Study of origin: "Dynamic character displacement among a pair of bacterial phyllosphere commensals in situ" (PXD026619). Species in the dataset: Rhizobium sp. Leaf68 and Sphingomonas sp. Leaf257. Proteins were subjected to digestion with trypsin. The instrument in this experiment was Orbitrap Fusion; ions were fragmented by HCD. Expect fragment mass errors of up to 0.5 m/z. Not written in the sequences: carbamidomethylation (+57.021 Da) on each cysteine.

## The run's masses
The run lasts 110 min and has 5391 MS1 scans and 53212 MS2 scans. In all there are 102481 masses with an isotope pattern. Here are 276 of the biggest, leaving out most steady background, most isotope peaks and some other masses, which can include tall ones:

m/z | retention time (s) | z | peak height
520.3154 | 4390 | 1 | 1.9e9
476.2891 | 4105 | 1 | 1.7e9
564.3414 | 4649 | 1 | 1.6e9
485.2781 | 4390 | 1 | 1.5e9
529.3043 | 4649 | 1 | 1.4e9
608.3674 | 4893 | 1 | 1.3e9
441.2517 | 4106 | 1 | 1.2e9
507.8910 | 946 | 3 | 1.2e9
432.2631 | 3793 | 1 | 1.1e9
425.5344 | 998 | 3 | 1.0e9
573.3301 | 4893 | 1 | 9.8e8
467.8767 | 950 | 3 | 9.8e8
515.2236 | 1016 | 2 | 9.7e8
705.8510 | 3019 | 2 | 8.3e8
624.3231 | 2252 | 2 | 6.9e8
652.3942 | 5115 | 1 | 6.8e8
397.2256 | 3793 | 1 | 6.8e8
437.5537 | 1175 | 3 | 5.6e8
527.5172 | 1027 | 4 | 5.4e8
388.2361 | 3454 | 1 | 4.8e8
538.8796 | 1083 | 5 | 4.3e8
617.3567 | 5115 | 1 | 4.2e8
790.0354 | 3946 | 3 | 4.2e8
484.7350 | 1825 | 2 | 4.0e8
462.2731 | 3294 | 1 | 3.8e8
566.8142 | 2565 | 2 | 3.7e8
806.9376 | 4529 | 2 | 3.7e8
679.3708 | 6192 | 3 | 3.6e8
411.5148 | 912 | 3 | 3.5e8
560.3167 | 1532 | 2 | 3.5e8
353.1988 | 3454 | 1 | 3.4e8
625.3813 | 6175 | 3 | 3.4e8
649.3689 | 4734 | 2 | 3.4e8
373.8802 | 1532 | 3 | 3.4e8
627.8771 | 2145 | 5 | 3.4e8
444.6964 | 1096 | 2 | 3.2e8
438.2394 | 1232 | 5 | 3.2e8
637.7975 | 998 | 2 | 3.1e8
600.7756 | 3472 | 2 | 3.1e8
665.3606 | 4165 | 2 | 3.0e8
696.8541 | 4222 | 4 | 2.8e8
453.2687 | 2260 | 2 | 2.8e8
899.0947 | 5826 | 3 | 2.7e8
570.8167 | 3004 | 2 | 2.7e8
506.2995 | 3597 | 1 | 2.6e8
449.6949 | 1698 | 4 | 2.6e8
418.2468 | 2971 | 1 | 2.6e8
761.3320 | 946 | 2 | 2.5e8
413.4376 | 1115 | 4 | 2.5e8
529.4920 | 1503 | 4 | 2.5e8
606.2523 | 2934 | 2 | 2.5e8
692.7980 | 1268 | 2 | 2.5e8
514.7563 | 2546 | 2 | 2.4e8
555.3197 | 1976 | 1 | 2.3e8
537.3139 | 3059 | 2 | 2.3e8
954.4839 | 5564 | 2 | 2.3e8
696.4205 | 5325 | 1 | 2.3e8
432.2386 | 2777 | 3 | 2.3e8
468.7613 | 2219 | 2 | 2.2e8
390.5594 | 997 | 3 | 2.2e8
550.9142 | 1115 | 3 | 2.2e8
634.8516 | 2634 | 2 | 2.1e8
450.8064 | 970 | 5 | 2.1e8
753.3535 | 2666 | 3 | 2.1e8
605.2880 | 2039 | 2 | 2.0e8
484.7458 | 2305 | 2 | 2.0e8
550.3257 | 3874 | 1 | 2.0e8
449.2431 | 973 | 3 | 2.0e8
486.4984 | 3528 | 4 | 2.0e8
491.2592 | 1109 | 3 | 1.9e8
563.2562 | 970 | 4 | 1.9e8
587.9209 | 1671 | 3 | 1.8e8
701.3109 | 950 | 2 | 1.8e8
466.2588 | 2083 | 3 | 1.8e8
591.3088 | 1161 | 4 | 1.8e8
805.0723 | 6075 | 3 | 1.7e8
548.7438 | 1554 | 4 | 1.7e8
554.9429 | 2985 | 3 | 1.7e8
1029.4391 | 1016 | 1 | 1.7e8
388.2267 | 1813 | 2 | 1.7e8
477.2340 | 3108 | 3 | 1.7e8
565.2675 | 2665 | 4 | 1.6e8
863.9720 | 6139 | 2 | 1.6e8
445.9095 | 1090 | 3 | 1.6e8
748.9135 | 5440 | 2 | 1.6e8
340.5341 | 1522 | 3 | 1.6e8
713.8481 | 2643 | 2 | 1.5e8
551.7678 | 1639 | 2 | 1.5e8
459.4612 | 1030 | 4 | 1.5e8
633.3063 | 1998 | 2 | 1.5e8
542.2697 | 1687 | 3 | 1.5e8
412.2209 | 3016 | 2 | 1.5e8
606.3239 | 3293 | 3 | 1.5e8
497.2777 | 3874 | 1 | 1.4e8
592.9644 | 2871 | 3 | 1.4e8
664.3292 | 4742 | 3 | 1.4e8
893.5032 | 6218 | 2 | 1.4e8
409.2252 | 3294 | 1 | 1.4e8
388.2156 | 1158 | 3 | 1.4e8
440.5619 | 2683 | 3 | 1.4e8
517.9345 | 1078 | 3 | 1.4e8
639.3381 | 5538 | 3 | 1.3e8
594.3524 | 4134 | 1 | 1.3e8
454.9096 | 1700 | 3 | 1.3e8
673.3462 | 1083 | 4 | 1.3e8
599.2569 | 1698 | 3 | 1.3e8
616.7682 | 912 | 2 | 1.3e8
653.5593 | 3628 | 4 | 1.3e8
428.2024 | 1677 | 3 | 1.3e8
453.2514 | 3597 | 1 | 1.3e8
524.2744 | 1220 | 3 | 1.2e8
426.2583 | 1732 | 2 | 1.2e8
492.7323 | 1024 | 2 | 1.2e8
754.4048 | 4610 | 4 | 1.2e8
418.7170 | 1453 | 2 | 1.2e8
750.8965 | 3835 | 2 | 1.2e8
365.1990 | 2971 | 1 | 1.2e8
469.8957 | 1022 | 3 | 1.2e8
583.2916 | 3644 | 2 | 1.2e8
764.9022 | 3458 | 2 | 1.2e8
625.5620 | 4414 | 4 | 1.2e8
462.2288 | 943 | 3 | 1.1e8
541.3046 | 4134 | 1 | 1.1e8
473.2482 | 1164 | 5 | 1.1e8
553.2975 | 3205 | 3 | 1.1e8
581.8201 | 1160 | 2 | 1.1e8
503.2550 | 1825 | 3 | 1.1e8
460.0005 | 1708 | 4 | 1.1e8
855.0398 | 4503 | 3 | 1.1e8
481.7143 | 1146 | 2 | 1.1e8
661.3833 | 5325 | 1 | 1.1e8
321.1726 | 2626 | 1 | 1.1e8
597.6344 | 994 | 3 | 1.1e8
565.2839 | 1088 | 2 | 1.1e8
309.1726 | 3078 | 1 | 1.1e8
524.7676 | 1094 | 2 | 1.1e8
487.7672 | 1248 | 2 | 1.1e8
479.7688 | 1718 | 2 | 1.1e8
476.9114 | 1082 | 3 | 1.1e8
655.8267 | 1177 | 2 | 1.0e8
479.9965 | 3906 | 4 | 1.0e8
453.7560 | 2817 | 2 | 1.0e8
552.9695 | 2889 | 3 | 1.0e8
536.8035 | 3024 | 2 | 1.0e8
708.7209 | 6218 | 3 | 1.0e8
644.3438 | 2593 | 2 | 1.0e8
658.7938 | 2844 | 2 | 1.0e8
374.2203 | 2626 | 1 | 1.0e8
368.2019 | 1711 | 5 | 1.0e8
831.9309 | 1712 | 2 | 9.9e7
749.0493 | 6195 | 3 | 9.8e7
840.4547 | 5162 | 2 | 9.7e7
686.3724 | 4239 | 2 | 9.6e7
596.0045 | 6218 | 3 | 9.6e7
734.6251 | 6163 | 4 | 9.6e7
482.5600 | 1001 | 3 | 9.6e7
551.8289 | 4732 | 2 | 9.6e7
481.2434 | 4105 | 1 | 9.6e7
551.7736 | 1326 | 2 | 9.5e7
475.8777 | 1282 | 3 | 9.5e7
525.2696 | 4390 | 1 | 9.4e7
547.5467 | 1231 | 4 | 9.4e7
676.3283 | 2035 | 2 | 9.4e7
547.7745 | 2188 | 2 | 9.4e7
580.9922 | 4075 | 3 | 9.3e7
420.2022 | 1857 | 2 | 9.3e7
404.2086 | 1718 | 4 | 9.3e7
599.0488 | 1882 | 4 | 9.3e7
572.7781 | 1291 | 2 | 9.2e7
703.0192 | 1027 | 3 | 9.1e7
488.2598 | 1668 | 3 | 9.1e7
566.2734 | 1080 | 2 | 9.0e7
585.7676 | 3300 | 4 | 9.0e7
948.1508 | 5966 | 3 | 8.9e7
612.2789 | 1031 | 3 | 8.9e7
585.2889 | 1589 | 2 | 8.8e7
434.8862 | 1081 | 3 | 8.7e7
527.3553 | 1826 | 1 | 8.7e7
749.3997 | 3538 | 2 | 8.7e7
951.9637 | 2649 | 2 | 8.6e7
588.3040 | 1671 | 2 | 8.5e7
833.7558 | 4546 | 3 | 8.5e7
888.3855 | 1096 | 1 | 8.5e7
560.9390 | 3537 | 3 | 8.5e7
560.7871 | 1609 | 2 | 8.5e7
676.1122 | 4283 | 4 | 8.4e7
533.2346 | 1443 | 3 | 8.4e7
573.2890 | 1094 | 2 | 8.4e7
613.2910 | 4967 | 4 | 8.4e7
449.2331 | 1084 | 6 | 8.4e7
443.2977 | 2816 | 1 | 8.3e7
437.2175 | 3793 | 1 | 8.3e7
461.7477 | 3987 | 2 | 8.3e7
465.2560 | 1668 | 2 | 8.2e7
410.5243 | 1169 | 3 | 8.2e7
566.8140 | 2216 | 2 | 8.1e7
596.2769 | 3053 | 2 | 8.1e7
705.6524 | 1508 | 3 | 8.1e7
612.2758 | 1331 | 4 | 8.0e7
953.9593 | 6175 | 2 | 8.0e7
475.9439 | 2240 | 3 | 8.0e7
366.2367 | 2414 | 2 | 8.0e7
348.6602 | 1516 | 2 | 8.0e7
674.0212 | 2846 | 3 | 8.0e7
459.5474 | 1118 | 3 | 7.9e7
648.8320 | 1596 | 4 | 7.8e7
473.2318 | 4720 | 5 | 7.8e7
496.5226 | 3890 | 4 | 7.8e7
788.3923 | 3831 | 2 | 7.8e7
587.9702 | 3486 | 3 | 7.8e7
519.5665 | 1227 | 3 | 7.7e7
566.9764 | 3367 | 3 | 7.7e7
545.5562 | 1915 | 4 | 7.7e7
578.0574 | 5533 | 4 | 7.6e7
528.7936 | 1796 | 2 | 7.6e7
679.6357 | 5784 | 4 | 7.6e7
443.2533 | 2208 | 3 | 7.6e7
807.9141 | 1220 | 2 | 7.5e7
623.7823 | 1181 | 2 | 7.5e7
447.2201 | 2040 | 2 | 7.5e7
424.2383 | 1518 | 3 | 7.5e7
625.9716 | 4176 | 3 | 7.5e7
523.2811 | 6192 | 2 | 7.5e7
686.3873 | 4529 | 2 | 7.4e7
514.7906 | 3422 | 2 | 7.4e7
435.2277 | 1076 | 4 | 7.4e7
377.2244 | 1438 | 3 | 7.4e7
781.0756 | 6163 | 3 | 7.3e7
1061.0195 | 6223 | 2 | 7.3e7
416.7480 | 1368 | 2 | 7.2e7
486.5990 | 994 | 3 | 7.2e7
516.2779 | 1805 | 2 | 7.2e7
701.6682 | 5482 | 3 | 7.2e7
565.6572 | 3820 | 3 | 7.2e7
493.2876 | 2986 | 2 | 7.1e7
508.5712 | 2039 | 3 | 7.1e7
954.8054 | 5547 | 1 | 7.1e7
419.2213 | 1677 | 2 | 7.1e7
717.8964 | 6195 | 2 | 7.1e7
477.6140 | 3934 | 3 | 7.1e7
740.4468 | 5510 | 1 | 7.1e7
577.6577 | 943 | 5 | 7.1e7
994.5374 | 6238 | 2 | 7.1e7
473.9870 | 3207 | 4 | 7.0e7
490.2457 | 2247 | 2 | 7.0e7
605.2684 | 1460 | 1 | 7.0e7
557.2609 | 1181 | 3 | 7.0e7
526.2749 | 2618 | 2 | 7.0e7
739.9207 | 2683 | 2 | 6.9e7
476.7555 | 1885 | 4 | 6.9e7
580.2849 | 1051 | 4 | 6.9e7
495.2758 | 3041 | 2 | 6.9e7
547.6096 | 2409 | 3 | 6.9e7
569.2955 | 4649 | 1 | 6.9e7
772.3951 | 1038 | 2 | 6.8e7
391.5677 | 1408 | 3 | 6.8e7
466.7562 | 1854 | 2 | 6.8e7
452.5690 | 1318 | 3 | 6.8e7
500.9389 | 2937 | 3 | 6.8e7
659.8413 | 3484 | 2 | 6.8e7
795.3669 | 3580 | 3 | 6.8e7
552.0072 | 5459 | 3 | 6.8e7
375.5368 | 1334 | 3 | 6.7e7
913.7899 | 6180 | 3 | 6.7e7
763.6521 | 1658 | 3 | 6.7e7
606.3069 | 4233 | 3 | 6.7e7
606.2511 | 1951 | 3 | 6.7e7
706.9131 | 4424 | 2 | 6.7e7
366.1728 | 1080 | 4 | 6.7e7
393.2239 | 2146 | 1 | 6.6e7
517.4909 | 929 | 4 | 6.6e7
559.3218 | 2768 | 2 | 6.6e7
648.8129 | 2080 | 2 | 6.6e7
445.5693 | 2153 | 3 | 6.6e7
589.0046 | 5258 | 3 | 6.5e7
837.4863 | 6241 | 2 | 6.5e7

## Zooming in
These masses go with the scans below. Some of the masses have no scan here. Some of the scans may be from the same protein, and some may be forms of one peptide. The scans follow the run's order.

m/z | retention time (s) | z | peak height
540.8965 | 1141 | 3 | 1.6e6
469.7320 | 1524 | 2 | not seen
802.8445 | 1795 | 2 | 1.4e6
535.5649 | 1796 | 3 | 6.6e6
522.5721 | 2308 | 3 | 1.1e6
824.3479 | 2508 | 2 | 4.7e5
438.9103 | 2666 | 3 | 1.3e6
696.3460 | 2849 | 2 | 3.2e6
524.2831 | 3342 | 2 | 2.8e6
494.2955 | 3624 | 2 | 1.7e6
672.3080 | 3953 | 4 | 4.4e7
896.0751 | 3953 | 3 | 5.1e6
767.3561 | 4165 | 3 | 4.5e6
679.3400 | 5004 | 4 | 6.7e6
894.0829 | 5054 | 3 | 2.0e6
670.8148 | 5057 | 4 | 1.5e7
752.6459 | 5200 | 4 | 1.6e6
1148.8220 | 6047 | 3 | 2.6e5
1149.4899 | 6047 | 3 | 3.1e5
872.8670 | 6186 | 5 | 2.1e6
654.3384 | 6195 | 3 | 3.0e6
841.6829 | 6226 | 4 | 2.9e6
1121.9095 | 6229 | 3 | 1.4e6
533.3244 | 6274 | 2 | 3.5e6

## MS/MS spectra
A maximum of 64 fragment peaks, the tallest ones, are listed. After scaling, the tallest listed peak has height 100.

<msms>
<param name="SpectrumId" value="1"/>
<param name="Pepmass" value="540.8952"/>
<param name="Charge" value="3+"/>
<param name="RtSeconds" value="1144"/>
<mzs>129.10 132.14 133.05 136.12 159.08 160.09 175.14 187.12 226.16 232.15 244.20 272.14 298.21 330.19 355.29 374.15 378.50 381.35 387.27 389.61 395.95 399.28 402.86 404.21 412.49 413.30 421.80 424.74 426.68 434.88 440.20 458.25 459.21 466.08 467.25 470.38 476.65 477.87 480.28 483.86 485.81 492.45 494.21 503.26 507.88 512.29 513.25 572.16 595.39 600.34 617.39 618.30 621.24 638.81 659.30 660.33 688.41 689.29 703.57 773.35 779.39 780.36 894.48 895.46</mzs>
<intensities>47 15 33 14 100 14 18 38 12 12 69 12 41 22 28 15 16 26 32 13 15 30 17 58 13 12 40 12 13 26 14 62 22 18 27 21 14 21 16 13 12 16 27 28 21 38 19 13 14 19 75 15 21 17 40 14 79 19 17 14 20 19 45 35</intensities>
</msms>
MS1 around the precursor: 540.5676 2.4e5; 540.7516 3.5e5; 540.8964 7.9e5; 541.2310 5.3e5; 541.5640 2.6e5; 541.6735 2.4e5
Top candidate: CHTIM[Oxidation]NCANVCPK
Est. probability: 99%
Competing matches: nothing close
From: Succinate dehydrogenase iron-sulfur subunit (HKX05_14785, A0A147IQR1, Sphingomonas sanguinis)
What each peak is: {"129.10": "y1-H2O", "133.05": "a1", "244.20": "y2", "298.21": "b2", "330.19": "b5++", "387.27": "b6++", "399.28": "b3", "404.21": "y3", "424.74": "y7++", "458.25": "b7-H2O++", "467.25": "b7++", "512.29": "b4", "600.34": "y5-NH3 or b10-H2O++", "617.39": "y5", "618.30": "y5 isotope", "659.30": "b5", "660.33": "b5 isotope", "688.41": "y6", "773.35": "b6"}

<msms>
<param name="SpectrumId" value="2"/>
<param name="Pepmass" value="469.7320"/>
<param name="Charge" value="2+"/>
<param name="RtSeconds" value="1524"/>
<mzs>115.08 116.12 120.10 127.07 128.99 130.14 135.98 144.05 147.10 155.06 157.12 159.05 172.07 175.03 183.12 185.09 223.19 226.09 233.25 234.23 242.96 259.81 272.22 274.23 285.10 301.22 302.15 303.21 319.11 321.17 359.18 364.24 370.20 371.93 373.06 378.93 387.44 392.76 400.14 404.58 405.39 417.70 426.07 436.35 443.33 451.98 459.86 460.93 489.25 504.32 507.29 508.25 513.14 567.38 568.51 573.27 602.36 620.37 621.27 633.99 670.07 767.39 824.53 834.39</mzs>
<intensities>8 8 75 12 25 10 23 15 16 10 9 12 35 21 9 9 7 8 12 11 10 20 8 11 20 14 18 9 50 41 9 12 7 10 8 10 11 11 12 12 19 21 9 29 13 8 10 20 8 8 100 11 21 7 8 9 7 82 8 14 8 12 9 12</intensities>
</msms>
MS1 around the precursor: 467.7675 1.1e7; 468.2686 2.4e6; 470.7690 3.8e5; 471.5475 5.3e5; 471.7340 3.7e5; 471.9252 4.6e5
Top candidate: NGFIADSSK
Est. probability: 99%
Competing matches: nothing close
From: Methionine aminopeptidase (map, A0A147HV63, Sphingomonas sanguinis)
What each peak is: {"120.10": "Imm-F", "144.05": "a2", "147.10": "y1", "155.06": "b2-NH3", "172.07": "b2", "301.22": "b3-H2O", "302.15": "b3-NH3", "319.11": "b3", "321.17": "y3", "436.35": "y4", "460.93": "precursor-H2O++", "489.25": "y5-H2O", "507.29": "y5", "508.25": "y5 isotope", "602.36": "y6-H2O", "620.37": "y6", "621.27": "y6 isotope", "767.39": "y7", "824.53": "y8"}

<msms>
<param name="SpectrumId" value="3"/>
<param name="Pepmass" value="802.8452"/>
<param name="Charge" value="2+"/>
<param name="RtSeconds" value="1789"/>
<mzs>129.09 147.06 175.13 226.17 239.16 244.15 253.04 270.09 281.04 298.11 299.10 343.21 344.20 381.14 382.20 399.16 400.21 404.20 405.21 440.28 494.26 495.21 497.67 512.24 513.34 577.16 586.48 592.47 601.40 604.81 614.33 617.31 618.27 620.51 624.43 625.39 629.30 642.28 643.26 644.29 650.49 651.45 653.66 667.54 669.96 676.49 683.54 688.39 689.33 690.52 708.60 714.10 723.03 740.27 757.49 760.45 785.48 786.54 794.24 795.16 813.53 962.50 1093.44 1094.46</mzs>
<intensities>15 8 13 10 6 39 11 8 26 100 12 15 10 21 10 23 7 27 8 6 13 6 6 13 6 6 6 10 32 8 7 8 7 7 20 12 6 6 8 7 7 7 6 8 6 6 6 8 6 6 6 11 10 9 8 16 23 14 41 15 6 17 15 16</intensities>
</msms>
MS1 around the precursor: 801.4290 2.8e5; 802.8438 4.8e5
Relative to scan 1, the neutral mass is about 15.99 Da lighter. Recurring here: that scan's b2, b3, b4, y2, y3, y5 and y6. Moved by the same mass: that scan's b5 to 643.26.
Top candidate: CHTIMNCANVCPK
Est. probability: 99%
Competing matches: nothing close
From: Succinate dehydrogenase iron-sulfur subunit (HKX05_14785, A0A147IQR1, Sphingomonas sanguinis)
What each peak is: {"129.09": "y1-H2O", "147.06": "y1", "226.17": "y2-H2O", "244.15": "y2", "270.09": "a2", "281.04": "b2-NH3", "298.11": "b2", "381.14": "b3-H2O", "399.16": "b3", "400.21": "b3 isotope", "404.20": "y3", "405.21": "y3 isotope", "494.26": "b4-H2O", "495.21": "b4-H2O isotope", "512.24": "b4", "601.40": "b10++", "617.31": "y5", "643.26": "b5", "688.39": "y6", "723.03": "y12++", "740.27": "b6-NH3", "794.24": "precursor-H2O++", "962.50": "y8", "1093.44": "y9"}

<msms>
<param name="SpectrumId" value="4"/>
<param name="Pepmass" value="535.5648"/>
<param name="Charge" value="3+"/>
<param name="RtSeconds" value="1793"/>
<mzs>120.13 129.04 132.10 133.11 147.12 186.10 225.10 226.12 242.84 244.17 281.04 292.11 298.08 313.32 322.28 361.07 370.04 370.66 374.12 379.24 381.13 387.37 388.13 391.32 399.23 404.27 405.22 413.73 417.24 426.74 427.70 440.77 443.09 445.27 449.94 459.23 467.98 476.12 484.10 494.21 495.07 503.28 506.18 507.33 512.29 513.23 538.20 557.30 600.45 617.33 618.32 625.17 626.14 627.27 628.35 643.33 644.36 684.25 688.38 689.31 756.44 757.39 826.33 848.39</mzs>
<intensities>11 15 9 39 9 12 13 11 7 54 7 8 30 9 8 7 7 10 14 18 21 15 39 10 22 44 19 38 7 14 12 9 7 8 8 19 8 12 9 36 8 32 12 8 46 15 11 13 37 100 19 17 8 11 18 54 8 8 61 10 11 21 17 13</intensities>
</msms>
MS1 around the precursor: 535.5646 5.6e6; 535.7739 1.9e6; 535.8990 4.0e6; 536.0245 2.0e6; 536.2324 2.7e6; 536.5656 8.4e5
Same neutral mass as scan 3, in a different charge state and at about the same time. Recurring here: that scan's b3, b4, b5, y1, y2, y3, y5 and y6.
Top candidate: CHTIMNCANVCPK
Est. probability: 99%
Competing matches: nothing close
From: Succinate dehydrogenase iron-sulfur subunit (HKX05_14785, A0A147IQR1, Sphingomonas sanguinis)
What each peak is: {"133.11": "a1", "147.12": "y1", "244.17": "y2", "298.08": "b2", "322.28": "b5++", "379.24": "b6++", "381.13": "b3-H2O", "399.23": "b3", "404.27": "y3", "459.23": "b7++", "503.28": "y4", "512.29": "b4", "513.23": "b4 isotope", "617.33": "y5", "618.32": "y5 isotope", "643.33": "b5", "644.36": "b5 isotope", "688.38": "y6", "689.31": "y6 isotope", "757.39": "b6", "848.39": "y7"}

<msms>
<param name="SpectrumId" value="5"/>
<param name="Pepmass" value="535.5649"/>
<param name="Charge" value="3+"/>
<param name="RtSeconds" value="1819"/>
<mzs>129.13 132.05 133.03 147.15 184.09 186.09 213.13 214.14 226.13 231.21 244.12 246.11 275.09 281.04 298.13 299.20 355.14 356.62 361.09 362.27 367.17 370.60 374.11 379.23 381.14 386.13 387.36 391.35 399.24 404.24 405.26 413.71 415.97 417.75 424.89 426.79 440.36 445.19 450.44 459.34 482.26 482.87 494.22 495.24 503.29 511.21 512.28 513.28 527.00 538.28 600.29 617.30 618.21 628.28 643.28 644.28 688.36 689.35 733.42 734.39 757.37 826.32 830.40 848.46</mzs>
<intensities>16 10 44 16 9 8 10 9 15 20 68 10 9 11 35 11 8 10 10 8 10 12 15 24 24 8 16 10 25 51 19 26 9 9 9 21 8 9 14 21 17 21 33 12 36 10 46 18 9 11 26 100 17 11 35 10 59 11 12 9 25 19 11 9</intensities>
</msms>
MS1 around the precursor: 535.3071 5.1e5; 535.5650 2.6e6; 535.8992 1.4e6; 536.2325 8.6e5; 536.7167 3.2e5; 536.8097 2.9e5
The same precursor as scan 4 and at about the same time. The peaks in common include scan 4's b7++, y1, y2, y3, y4, y5, y6 and y7.
Top candidate: CHTIMNCANVCPK
Est. probability: 99%
Competing matches: nothing close
From: Succinate dehydrogenase iron-sulfur subunit (HKX05_14785, A0A147IQR1, Sphingomonas sanguinis)
What each peak is: {"129.13": "y1-H2O", "133.03": "a1", "147.15": "y1", "244.12": "y2", "298.13": "b2", "379.23": "b6++", "381.14": "b3-H2O", "399.24": "b3", "404.24": "y3", "405.26": "y3 isotope", "424.89": "y7++", "459.34": "b7++", "494.22": "b4-H2O", "495.24": "b4-H2O isotope", "503.29": "y4", "512.28": "b4", "513.28": "b4 isotope", "600.29": "y5-NH3", "617.30": "y5", "618.21": "y5 isotope", "643.28": "b5", "644.28": "b5 isotope", "688.36": "y6", "689.35": "y6 isotope", "757.37": "b6", "848.46": "y7"}

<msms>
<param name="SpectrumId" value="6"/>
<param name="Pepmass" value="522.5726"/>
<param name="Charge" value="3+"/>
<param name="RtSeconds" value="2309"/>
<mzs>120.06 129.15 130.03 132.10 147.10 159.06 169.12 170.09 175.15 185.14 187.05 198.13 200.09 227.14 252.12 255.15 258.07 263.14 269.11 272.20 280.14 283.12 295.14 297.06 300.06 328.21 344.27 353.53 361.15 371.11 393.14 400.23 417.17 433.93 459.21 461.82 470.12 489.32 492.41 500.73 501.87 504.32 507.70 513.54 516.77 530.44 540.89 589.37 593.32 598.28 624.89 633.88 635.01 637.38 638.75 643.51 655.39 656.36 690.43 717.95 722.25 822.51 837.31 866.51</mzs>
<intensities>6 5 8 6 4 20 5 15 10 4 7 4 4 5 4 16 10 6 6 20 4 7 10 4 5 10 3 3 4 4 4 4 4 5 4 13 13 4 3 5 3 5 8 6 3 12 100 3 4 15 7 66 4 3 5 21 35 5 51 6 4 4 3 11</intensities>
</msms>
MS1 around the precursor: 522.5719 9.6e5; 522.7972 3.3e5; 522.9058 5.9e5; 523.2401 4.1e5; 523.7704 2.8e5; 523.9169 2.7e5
Top candidate: WLADSRDEMTGER
Est. probability: 99%
Competing matches: nothing close
From: Succinate dehydrogenase iron-sulfur subunit (HKX05_14785, A0A147IQR1, Sphingomonas sanguinis)
What each peak is: {"159.06": "Imm-W", "175.15": "y1", "272.20": "a2", "300.06": "b2", "361.15": "y3", "371.11": "b3", "540.89": "y9++", "593.32": "y5", "598.28": "y10++", "633.88": "y11++", "690.43": "y12++", "722.25": "y6", "837.31": "y7"}

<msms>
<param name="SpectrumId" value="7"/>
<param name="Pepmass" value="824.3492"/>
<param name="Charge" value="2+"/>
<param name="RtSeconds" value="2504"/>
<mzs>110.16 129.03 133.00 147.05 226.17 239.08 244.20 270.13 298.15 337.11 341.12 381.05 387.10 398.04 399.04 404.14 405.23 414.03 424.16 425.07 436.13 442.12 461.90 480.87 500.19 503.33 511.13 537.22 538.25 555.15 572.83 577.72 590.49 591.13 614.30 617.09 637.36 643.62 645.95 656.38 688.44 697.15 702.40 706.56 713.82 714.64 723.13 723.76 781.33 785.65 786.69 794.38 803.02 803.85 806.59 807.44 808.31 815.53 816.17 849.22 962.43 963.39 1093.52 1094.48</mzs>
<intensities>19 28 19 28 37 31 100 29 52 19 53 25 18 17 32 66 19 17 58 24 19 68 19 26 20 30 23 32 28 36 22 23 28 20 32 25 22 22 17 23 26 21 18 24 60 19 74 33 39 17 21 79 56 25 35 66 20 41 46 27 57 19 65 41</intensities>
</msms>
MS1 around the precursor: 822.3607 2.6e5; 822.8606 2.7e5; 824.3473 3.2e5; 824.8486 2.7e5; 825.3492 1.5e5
Relative to scan 3, this peptide measures about 43.01 Da heavier. Shared peaks include scan 3's y1, y2, y3, y6, y8, y9 and y12++. Moved by the same mass: that scan's b2 to 341.12, b3 to 442.12, b4 to 555.15.
Top candidate: [Carbamyl]-CHTIMNCANVCPK
Est. probability: 85%
Competing matches: nothing close
From: Succinate dehydrogenase iron-sulfur subunit (HKX05_14785, A0A147IQR1, Sphingomonas sanguinis)
What each peak is: {"110.16": "Imm-H", "129.03": "y1-H2O", "147.05": "y1", "226.17": "y2-H2O", "244.20": "y2", "341.12": "b2", "387.10": "y3-NH3", "404.14": "y3", "405.23": "y3 isotope", "424.16": "b3-H2O", "442.12": "b3", "480.87": "b7++", "503.33": "y4", "537.22": "b4-H2O", "555.15": "b4", "688.44": "y6", "723.13": "y12++", "815.53": "precursor-H2O++", "962.43": "y8", "963.39": "y8 isotope", "1093.52": "y9", "1094.48": "y9 isotope"}

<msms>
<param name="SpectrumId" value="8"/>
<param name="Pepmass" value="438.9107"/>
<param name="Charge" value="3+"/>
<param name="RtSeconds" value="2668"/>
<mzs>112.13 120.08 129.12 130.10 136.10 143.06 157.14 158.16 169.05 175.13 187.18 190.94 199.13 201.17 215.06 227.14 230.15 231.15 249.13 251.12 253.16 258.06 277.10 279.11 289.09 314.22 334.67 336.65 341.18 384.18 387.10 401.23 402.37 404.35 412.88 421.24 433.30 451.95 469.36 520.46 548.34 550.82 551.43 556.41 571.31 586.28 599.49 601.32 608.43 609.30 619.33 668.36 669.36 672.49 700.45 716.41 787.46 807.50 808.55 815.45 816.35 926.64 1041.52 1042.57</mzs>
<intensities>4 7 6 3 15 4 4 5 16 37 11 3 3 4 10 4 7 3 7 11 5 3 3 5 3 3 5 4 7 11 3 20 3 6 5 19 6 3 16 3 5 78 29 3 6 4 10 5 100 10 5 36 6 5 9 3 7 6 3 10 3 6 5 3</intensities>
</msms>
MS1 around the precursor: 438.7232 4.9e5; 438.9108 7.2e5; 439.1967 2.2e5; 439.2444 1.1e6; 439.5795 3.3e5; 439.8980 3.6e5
Top candidate: VDYLRPAVPER
Est. probability: 99%
Competing matches: nothing close
From: PaaI family thioesterase (N4G62_10360, A0ABU5LR95, Sphingomonas sanguinis)
What each peak is: {"136.10": "Imm-Y", "157.14": "y1-H2O", "175.13": "y1", "187.18": "a2", "215.06": "b2", "251.12": "y4++", "334.67": "y6++", "384.18": "y3-NH3", "401.23": "y3", "402.37": "y3 isotope", "412.88": "y7++", "469.36": "y8++", "550.82": "y9++", "571.31": "y5", "599.49": "y10-H2O++", "608.43": "y10++", "668.36": "y6", "669.36": "y6 isotope", "807.50": "y7-NH3", "808.55": "y7-NH3 isotope", "815.45": "b7", "816.35": "b7 isotope"}

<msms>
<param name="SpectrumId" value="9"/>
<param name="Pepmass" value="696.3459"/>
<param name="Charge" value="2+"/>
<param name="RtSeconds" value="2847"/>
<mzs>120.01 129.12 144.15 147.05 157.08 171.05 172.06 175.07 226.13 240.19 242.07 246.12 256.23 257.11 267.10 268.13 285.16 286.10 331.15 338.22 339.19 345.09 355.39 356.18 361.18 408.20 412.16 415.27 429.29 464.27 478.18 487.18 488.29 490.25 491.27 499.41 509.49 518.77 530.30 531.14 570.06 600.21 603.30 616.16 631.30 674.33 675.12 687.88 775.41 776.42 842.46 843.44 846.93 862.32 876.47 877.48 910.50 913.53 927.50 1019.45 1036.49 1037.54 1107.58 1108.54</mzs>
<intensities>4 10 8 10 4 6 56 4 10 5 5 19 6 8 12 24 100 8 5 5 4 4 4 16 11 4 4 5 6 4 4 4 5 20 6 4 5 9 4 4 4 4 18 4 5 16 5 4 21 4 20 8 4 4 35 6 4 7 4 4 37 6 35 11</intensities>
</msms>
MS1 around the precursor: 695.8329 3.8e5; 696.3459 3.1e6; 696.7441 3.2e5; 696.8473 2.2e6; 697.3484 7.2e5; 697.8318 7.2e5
Top candidate: NGLACTTAIEDVK
Est. probability: 99%
Competing matches: nothing close
From: Succinate dehydrogenase iron-sulfur subunit (HKX05_14785, A0A147IQR1, Sphingomonas sanguinis)
What each peak is: {"129.12": "y1-H2O", "144.15": "a2", "147.05": "y1", "172.06": "b2", "246.12": "y2", "257.11": "a3", "267.10": "b3-H2O", "268.13": "b3-NH3", "285.16": "b3", "338.22": "b4-H2O", "356.18": "b4", "361.18": "y3", "488.29": "a5", "490.25": "y4", "491.27": "y4 isotope", "518.77": "y9++", "600.21": "b6-NH3", "603.30": "y5", "674.33": "y6", "775.41": "y7", "776.42": "y7 isotope", "876.47": "y8", "877.48": "y8 isotope", "1019.45": "y9-NH3", "1036.49": "y9", "1037.54": "y9 isotope", "1107.58": "y10", "1108.54": "y10 isotope"}

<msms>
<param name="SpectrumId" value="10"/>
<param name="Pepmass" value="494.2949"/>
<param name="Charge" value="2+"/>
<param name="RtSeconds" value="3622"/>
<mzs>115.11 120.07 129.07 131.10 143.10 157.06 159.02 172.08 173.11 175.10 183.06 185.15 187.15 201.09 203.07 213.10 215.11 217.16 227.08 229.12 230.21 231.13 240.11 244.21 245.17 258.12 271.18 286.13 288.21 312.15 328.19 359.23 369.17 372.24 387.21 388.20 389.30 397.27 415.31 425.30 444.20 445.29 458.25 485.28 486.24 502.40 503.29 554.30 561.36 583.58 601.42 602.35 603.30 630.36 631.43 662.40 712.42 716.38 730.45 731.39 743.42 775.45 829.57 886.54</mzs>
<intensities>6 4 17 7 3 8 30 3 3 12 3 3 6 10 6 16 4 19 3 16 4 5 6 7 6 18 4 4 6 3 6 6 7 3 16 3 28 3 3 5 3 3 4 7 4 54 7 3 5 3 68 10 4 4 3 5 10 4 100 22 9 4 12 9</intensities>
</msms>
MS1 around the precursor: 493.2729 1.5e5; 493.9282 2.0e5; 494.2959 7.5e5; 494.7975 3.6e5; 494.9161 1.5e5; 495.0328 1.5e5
Top candidate: TGVEVLTLR
Est. probability: 99%
Competing matches: nothing close
From: Methionine aminopeptidase (map, A0A147HV63, Sphingomonas sanguinis)
What each peak is: {"131.10": "a2", "159.02": "b2", "175.10": "y1", "240.11": "b3-H2O", "258.12": "b3", "271.18": "y2-NH3", "288.21": "y2", "359.23": "a4", "369.17": "b4-H2O", "372.24": "y3-NH3", "387.21": "b4", "388.20": "b4 isotope", "389.30": "y3", "415.31": "y7++", "458.25": "a5", "502.40": "y4", "503.29": "y4 isotope", "601.42": "y5", "602.35": "y5 isotope", "712.42": "y6-H2O", "730.45": "y6", "731.39": "y6 isotope", "829.57": "y7", "886.54": "y8"}

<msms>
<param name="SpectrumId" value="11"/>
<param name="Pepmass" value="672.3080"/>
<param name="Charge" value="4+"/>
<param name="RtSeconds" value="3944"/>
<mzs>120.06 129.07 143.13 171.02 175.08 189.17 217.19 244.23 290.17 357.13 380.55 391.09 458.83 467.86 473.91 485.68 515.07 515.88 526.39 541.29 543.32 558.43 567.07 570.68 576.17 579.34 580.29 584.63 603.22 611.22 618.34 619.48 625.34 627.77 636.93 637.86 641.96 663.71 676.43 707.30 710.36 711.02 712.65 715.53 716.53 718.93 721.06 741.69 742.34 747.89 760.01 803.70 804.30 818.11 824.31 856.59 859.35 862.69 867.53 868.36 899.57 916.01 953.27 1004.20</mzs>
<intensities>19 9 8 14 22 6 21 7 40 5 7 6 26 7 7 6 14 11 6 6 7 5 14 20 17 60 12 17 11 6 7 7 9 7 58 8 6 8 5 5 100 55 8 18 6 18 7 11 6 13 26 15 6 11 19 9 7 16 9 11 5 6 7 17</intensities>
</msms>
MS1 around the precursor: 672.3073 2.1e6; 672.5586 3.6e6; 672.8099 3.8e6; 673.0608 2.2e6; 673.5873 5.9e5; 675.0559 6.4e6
Top candidate: TDDNPHGTDQSVFDQIGQGLRDDR
Est. probability: 99%
Competing matches: nothing close
From: Arylesterase (SB4_00695, A0A147J3P0, Sphingomonas sanguinis)
What each peak is: {"120.06": "Imm-F", "175.08": "y1", "189.17": "a2", "217.19": "b2", "290.17": "y2", "458.83": "y8++", "541.29": "b10++", "579.34": "y10++", "584.63": "b11++", "625.34": "b12-H2O++", "636.93": "y11++", "710.36": "y12++", "715.53": "y19+++", "747.89": "y20+++", "760.01": "y13++", "803.70": "y14++", "824.31": "y22+++", "859.35": "y7", "862.69": "y23+++", "867.53": "y15++", "953.27": "b9", "1004.20": "y18++"}

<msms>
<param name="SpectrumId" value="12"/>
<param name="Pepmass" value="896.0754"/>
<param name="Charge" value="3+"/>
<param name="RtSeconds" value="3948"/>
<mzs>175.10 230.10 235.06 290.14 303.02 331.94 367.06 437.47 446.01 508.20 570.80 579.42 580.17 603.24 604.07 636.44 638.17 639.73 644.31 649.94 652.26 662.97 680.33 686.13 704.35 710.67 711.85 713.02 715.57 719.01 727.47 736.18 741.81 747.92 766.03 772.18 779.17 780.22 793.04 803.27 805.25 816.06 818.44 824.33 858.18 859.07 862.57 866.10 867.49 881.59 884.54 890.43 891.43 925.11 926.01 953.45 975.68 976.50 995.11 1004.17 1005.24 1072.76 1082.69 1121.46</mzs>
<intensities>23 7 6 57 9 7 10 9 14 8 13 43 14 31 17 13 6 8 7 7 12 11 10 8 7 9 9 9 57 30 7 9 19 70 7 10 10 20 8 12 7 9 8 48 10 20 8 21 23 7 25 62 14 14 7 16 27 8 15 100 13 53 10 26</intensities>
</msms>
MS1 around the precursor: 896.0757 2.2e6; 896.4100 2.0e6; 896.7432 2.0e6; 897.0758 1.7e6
Same neutral mass as scan 11, in a different charge state and at about the same time. Recurring here: scan 11's y12++, y14++, y15++, y18++, y19+++, y20+++, y22+++ and y23+++.
Top candidate: TDDNPHGTDQSVFDQIGQGLRDDR
Est. probability: 99%
Competing matches: nothing close
From: Arylesterase (SB4_00695, A0A147J3P0, Sphingomonas sanguinis)
What each peak is: {"175.10": "y1", "290.14": "y2", "446.01": "b4", "579.42": "y10++", "652.26": "a6", "680.33": "b6", "710.67": "y12++", "715.57": "y19+++", "747.92": "y20+++", "803.27": "y14++", "824.33": "y22+++", "862.57": "y23+++", "867.49": "y15++", "890.43": "precursor-H2O+++", "925.11": "y16++", "953.45": "b9", "975.68": "y17++", "995.11": "y18-H2O++", "1004.17": "y18++", "1072.76": "y19++", "1121.46": "y20++"}

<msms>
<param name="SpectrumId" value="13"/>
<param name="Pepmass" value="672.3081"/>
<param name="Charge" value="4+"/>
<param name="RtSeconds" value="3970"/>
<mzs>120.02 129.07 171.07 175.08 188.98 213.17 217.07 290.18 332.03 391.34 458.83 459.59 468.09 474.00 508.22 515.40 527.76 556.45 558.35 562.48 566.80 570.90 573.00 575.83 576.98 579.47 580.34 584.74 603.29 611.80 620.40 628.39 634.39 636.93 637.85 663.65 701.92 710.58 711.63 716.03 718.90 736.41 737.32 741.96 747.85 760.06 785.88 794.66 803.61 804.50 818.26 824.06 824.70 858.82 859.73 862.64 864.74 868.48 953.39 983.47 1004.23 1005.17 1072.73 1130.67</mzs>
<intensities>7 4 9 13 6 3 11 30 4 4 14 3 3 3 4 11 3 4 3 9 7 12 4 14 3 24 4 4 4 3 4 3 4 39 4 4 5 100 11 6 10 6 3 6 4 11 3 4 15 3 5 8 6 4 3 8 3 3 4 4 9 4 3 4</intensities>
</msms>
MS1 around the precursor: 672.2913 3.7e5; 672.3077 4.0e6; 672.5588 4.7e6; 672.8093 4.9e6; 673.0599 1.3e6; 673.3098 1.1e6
Same precursor as scan 11 and at about the same time. Shared peaks include scan 11's y2, y8++, y10++, y11++, y12++, y13++, y14++ and y18++.
Top candidate: TDDNPHGTDQSVFDQIGQGLRDDR
Est. probability: 99%
Competing matches: nothing close
From: Arylesterase (SB4_00695, A0A147J3P0, Sphingomonas sanguinis)
What each peak is: {"120.02": "Imm-F", "175.08": "y1", "188.98": "a2", "217.07": "b2", "290.18": "y2", "332.03": "b3", "458.83": "y8++", "515.40": "y9++", "575.83": "b11-H2O++", "579.47": "y10++", "634.39": "b12++", "636.93": "y11++", "710.58": "y12++", "760.06": "y13++", "803.61": "y14++", "953.39": "b9", "1004.23": "y18++", "1072.73": "y19++"}

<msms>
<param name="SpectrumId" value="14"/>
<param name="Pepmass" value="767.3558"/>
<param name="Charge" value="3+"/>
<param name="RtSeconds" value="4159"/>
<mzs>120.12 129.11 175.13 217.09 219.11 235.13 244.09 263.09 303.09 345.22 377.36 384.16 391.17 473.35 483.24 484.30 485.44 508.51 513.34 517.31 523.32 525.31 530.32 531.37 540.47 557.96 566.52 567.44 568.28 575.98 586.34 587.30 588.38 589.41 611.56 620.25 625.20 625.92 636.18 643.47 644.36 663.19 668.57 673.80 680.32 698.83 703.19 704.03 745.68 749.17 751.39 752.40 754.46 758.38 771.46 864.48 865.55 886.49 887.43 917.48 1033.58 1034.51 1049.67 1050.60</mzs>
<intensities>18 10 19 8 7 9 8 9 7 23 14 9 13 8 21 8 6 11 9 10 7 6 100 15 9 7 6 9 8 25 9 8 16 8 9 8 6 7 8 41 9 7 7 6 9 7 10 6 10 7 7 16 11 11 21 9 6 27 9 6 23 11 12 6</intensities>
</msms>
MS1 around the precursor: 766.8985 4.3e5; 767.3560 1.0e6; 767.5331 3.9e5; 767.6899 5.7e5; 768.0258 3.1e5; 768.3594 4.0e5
Against scan 11, the neutral mass is about 386.16 Da lighter. Shared peaks include that scan's b2 and y1. Moved by the same mass, divided by the ion's charge: scan 11's y7 to 473.35 (y4 here), y12++ to 517.31 (y9++ here).
Top candidate: TDDNPHGTDQSVFDQIGQGLR
Est. probability: 99%
Competing matches: nothing close
From: Arylesterase (SB4_00695, A0A147J3P0, Sphingomonas sanguinis)
What each peak is: {"120.12": "Imm-F", "175.13": "y1", "217.09": "b2", "345.22": "y3", "473.35": "y4", "513.34": "y5-NH3", "517.31": "y9++", "525.31": "b5-H2O", "530.32": "y5", "531.37": "y5 isotope", "557.96": "y10-H2O++", "575.98": "b11-H2O++", "643.47": "y6", "644.36": "y6 isotope", "663.19": "b6-NH3", "680.32": "b6", "698.83": "b13-H2O++", "754.46": "y7-NH3", "771.46": "y7", "886.49": "y8", "887.43": "y8 isotope", "1033.58": "y9", "1034.51": "y9 isotope"}

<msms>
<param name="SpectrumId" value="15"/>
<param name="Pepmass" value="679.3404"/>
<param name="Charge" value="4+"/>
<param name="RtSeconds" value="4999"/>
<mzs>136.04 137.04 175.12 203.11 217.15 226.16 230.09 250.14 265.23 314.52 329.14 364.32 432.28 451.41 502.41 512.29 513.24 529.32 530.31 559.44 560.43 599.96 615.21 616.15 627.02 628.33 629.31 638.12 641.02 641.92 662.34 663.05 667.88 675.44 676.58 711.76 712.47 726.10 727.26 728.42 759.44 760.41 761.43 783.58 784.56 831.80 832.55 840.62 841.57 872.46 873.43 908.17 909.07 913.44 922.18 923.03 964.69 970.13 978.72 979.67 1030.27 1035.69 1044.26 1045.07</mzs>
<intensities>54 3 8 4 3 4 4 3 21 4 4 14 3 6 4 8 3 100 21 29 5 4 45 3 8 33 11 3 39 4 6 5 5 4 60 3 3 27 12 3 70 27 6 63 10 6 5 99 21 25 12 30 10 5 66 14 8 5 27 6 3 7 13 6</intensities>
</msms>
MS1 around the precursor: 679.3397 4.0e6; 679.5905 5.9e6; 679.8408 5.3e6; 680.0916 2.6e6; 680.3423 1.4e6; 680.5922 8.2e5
Top candidate: none found

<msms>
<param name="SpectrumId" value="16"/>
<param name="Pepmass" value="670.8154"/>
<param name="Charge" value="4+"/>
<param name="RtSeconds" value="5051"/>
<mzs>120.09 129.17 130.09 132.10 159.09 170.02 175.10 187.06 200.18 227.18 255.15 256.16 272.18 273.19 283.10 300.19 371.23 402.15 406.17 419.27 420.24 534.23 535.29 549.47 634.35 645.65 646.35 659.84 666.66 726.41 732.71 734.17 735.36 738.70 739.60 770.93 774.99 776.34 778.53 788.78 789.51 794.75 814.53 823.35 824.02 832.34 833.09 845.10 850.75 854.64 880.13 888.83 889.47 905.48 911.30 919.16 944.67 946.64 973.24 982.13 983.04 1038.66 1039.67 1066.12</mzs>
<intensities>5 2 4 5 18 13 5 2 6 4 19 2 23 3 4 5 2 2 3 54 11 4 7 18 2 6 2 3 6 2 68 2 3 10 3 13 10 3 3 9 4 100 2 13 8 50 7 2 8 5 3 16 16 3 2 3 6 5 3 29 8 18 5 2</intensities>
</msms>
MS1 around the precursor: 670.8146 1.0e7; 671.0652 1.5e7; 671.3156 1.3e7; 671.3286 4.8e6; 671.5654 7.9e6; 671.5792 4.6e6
Compared with scan 6, this peptide measures about 1114.54 Da heavier. The peaks in common include that scan's b2, b3 and y1.
Top candidate: WLADSRDEMTGERLDELEDPFR
Est. probability: 98%
Competing matches: nothing close
From: Succinate dehydrogenase iron-sulfur subunit (HKX05_14785, A0A147IQR1, Sphingomonas sanguinis)
What each peak is: {"120.09": "Imm-F", "159.09": "Imm-W", "175.10": "y1", "272.18": "a2", "300.19": "b2", "371.23": "b3", "419.27": "y3", "420.24": "y3 isotope", "534.23": "y4", "732.71": "y18+++", "738.70": "y12++", "770.93": "y19+++", "776.34": "y6", "788.78": "y13++", "794.75": "y20+++", "832.34": "y21+++", "854.64": "y14++", "888.83": "b15++", "905.48": "y7", "919.16": "y15++"}

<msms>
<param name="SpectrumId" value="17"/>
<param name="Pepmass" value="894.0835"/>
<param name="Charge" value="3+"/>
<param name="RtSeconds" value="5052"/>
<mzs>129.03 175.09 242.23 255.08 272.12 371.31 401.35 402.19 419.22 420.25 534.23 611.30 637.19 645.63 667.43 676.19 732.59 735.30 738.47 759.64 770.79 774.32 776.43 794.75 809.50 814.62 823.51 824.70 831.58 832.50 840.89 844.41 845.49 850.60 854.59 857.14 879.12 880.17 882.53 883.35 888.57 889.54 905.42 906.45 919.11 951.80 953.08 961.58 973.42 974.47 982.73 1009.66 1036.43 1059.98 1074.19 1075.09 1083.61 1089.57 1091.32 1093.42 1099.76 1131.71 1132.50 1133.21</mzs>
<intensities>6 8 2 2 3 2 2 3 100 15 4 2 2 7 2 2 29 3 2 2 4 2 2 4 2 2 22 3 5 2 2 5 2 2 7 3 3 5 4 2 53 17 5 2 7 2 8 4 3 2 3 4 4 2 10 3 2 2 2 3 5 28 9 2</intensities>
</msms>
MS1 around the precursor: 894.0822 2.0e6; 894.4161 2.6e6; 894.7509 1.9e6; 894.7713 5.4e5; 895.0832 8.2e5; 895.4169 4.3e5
The same neutral mass as scan 16, in a different charge state and at about the same time. The peaks in common include that scan's y1, y3, y4, y6, y7, y14++, y15++ and y18+++.
Top candidate: WLADSRDEMTGERLDELEDPFR
Est. probability: 99%
Competing matches: nothing close
From: Succinate dehydrogenase iron-sulfur subunit (HKX05_14785, A0A147IQR1, Sphingomonas sanguinis)
What each peak is: {"175.09": "y1", "272.12": "a2", "371.31": "b3", "402.19": "y3-NH3", "419.22": "y3", "420.25": "y3 isotope", "534.23": "y4", "732.59": "y18+++", "774.32": "b13++", "776.43": "y6", "844.41": "b7", "845.49": "b7 isotope", "854.59": "y14++", "888.57": "b15++", "905.42": "y7", "906.45": "y7 isotope", "919.11": "y15++", "953.08": "b16++", "973.42": "b8", "974.47": "b8 isotope", "1009.66": "b17++", "1074.19": "b18++", "1131.71": "b19++"}

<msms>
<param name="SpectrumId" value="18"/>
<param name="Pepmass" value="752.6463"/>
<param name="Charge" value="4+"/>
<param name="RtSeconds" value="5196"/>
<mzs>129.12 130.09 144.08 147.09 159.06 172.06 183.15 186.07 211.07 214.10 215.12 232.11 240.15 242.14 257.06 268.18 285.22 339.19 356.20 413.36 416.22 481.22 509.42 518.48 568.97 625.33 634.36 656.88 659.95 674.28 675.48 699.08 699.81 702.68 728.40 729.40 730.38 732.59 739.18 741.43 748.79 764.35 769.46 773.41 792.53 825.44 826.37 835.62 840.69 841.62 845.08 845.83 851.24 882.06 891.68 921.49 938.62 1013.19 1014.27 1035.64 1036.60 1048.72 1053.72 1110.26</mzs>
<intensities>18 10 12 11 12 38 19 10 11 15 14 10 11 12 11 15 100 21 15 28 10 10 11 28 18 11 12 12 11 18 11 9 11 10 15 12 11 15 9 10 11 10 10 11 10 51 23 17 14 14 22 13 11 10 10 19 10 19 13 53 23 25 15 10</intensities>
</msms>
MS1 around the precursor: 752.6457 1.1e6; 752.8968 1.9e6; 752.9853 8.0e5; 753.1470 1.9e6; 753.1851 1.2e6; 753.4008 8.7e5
Compared with scan 9, the neutral mass is about 1615.88 Da heavier. The peaks in common include scan 9's b2, b3, b4 and y1.
Top candidate: NGLACTTAIEDVKGTVQITPLPHMDVVK
Est. probability: 99%
Competing matches: nothing close
From: Succinate dehydrogenase iron-sulfur subunit (HKX05_14785, A0A147IQR1, Sphingomonas sanguinis)
What each peak is: {"129.12": "y1-H2O", "144.08": "a2", "147.09": "y1", "172.06": "b2", "268.18": "b3-NH3", "285.22": "b3", "339.19": "b4-NH3", "356.20": "b4", "413.36": "y7++", "518.48": "y9++", "568.97": "y10++", "625.33": "y11++", "728.40": "y6", "825.44": "y7", "826.37": "y7 isotope", "882.06": "y16++", "921.49": "y8-NH3 or b26+++", "938.62": "y8", "1035.64": "y9 or b20++", "1053.72": "y19++", "1110.26": "y20++"}

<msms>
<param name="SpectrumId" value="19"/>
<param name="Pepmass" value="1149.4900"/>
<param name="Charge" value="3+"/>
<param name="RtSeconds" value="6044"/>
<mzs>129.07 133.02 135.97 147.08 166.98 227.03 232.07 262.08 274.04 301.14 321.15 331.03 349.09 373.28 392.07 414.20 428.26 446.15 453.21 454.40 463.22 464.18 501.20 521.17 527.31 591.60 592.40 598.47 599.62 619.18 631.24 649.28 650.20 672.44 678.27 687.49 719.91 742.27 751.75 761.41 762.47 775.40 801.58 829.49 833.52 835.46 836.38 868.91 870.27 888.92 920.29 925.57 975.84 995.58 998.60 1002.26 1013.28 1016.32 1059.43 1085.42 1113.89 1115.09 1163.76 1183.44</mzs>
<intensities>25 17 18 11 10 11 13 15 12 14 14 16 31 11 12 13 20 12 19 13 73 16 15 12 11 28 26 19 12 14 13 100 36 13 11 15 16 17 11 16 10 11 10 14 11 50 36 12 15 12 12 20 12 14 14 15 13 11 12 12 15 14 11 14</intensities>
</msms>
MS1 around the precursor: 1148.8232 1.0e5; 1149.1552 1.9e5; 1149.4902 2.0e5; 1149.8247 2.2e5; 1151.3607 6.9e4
Top candidate: AKLDGLYECILCACCSTSCPSYWWNSDK via the M+2 peak
Est. probability: 98%
Competing matches: nothing close
From: Succinate dehydrogenase iron-sulfur subunit (HKX05_14785, A0A147IQR1, Sphingomonas sanguinis)
What each peak is: {"129.07": "y1-H2O", "135.97": "Imm-Y", "147.08": "y1", "232.07": "y4++", "262.08": "y2", "349.09": "y3", "428.26": "b4", "463.22": "y4", "464.18": "y4 isotope", "598.47": "b6", "631.24": "y5-H2O", "649.28": "y5", "650.20": "y5 isotope", "761.41": "b7", "762.47": "b7 isotope", "835.46": "y6"}

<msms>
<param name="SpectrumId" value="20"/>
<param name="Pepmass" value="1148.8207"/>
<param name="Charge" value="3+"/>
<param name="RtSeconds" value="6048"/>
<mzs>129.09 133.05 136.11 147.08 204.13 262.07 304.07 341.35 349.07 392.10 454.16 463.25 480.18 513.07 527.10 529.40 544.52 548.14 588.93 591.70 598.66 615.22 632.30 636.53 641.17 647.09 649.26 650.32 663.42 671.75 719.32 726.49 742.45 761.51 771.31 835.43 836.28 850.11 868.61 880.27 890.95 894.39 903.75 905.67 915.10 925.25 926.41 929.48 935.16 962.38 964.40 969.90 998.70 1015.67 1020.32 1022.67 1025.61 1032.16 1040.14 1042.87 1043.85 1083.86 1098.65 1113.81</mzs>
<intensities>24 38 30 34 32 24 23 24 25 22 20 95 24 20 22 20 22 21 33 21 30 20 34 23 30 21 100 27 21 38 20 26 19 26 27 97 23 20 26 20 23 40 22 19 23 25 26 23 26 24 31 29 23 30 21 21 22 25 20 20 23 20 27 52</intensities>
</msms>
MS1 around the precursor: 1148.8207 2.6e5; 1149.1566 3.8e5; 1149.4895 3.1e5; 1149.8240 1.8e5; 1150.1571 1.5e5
Top candidate: AKLDGLYECILCACCSTSCPSYWWNSDK
Est. probability: 90%
Competing matches: nothing close
From: Succinate dehydrogenase iron-sulfur subunit (HKX05_14785, A0A147IQR1, Sphingomonas sanguinis)
What each peak is: {"129.09": "y1-H2O", "136.11": "Imm-Y", "147.08": "y1", "262.07": "y2", "349.07": "y3", "463.25": "y4", "649.26": "y5", "650.32": "y5 isotope", "671.75": "y10++", "761.51": "b7", "835.43": "y6", "836.28": "y6 isotope", "905.67": "b15-H2O++"}

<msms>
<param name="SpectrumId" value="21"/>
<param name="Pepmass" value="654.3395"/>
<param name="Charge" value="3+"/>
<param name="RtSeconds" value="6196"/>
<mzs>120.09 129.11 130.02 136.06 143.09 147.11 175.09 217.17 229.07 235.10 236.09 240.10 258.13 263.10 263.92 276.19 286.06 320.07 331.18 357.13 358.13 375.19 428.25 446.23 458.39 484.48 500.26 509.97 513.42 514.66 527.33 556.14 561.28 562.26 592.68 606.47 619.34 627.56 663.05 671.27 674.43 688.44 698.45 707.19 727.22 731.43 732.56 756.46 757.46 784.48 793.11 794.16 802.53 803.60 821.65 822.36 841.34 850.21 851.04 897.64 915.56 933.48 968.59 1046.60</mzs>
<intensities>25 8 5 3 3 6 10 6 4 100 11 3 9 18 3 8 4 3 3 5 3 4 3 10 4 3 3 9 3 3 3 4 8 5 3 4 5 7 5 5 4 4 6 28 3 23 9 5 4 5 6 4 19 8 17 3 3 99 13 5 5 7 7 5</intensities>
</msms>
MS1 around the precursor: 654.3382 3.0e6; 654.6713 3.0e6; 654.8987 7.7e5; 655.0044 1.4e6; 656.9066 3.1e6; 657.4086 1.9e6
Top candidate: none found

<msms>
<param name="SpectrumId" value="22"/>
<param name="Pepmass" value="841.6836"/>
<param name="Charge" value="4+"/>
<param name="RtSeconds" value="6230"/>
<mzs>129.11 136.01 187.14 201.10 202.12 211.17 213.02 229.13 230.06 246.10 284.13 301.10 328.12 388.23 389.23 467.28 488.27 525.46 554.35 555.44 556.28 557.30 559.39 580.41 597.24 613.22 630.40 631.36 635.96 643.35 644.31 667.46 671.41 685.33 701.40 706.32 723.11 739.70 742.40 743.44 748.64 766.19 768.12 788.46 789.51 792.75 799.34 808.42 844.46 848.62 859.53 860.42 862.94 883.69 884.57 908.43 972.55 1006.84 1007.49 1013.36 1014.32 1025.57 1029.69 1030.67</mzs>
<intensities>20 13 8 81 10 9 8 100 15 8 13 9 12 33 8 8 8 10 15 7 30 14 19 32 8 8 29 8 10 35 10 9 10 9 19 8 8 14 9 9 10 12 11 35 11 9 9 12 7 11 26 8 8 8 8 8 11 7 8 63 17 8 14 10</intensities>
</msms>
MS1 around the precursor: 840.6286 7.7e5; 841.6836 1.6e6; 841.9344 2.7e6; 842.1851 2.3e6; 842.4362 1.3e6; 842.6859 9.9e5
Top candidate: DLVPDFTHFYAQYASIKPWLQTVSPAPSGK
Est. probability: 99%
Competing matches: nothing close
From: Succinate dehydrogenase iron-sulfur subunit (HKX05_14785, A0A147IQR1, Sphingomonas sanguinis)
What each peak is: {"129.11": "y1-H2O", "136.01": "Imm-Y", "187.14": "y2-NH3", "201.10": "a2", "211.17": "b2-H2O", "229.13": "b2", "328.12": "b3", "388.23": "y4", "389.23": "y4 isotope", "556.28": "y6", "557.30": "y6 isotope", "635.96": "y12++", "643.35": "y7", "644.31": "y7 isotope", "742.40": "y8", "748.64": "y14++", "788.46": "b7", "789.51": "b7 isotope", "799.34": "b13++", "848.62": "y16++", "1029.69": "y19++"}

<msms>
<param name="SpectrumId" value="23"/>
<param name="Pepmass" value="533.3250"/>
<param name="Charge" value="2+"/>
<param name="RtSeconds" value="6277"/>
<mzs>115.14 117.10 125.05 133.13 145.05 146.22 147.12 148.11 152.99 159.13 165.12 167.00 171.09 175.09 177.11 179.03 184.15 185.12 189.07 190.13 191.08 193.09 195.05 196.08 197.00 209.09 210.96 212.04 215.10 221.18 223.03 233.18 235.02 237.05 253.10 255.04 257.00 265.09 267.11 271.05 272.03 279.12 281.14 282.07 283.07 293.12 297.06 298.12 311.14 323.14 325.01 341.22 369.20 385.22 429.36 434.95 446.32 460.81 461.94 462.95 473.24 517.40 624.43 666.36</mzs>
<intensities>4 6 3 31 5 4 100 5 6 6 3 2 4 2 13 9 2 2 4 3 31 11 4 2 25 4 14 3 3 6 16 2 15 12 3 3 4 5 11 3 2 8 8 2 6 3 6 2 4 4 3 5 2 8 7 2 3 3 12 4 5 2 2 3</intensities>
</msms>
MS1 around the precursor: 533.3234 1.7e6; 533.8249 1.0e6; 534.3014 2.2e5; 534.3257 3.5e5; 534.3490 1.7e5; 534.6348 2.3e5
Top candidate: unassigned

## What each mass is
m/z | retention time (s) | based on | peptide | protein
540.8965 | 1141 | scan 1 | CHTIM[Oxidation]NCANVCPK | Succinate dehydrogenase iron-sulfur subunit (A0A147IQR1)
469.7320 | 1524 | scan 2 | NGFIADSSK | map
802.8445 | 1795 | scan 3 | CHTIMNCANVCPK | Succinate dehydrogenase iron-sulfur subunit (A0A147IQR1)
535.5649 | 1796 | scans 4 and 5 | CHTIMNCANVCPK | Succinate dehydrogenase iron-sulfur subunit (A0A147IQR1)
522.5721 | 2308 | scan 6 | WLADSRDEMTGER | Succinate dehydrogenase iron-sulfur subunit (A0A147IQR1)
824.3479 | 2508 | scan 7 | [Carbamyl]-CHTIMNCANVCPK | Succinate dehydrogenase iron-sulfur subunit (A0A147IQR1)
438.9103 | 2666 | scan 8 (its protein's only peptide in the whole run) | VDYLRPAVPER | PaaI family thioesterase (A0ABU5LR95) (rests on one peptide)
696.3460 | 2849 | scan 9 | NGLACTTAIEDVK | Succinate dehydrogenase iron-sulfur subunit (A0A147IQR1)
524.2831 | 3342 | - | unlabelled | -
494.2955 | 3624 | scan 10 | TGVEVLTLR | map
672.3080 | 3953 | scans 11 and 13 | TDDNPHGTDQSVFDQIGQGLRDDR | Arylesterase (A0A147J3P0)
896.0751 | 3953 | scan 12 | TDDNPHGTDQSVFDQIGQGLRDDR | Arylesterase (A0A147J3P0)
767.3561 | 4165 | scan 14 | TDDNPHGTDQSVFDQIGQGLR | Arylesterase (A0A147J3P0)
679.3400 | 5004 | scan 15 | unlabelled | -
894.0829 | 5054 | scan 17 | WLADSRDEMTGERLDELEDPFR | Succinate dehydrogenase iron-sulfur subunit (A0A147IQR1)
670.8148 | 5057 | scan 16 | WLADSRDEMTGERLDELEDPFR | Succinate dehydrogenase iron-sulfur subunit (A0A147IQR1)
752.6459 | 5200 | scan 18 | NGLACTTAIEDVKGTVQITPLPHMDVVK | Succinate dehydrogenase iron-sulfur subunit (A0A147IQR1)
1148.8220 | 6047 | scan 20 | AKLDGLYECILCACCSTSCPSYWWNSDK | Succinate dehydrogenase iron-sulfur subunit (A0A147IQR1)
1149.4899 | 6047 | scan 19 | AKLDGLYECILCACCSTSCPSYWWNSDK via the M+2 peak | Succinate dehydrogenase iron-sulfur subunit (A0A147IQR1)
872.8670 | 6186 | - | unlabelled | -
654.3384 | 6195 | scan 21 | unlabelled | -
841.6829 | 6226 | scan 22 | DLVPDFTHFYAQYASIKPWLQTVSPAPSGK | Succinate dehydrogenase iron-sulfur subunit (A0A147IQR1)
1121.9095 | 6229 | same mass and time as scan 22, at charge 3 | DLVPDFTHFYAQYASIKPWLQTVSPAPSGK | Succinate dehydrogenase iron-sulfur subunit (A0A147IQR1)
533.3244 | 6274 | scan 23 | unlabelled | -

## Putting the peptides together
- Scans 1, 3, 4, 5, 6, 7, 9, 16, 17, 18, 19, 20 and 22: 7 peptides of Succinate dehydrogenase iron-sulfur subunit (HKX05_14785, A0A147IQR1, Sphingomonas sanguinis). These scans cover residues 95-152, 162-189, 202-223 and 227-239 of its 259 residues.
- Scans 2 and 10: 2 peptides of Methionine aminopeptidase (map, A0A147HV63, Sphingomonas sanguinis). These scans cover residues 100-108 and 240-248 of its 254 residues.
- Scans 11, 12, 13 and 14: 2 peptides of Arylesterase (SB4_00695, A0A147J3P0, Sphingomonas sanguinis). These scans cover residues 129-152 of its 274 residues.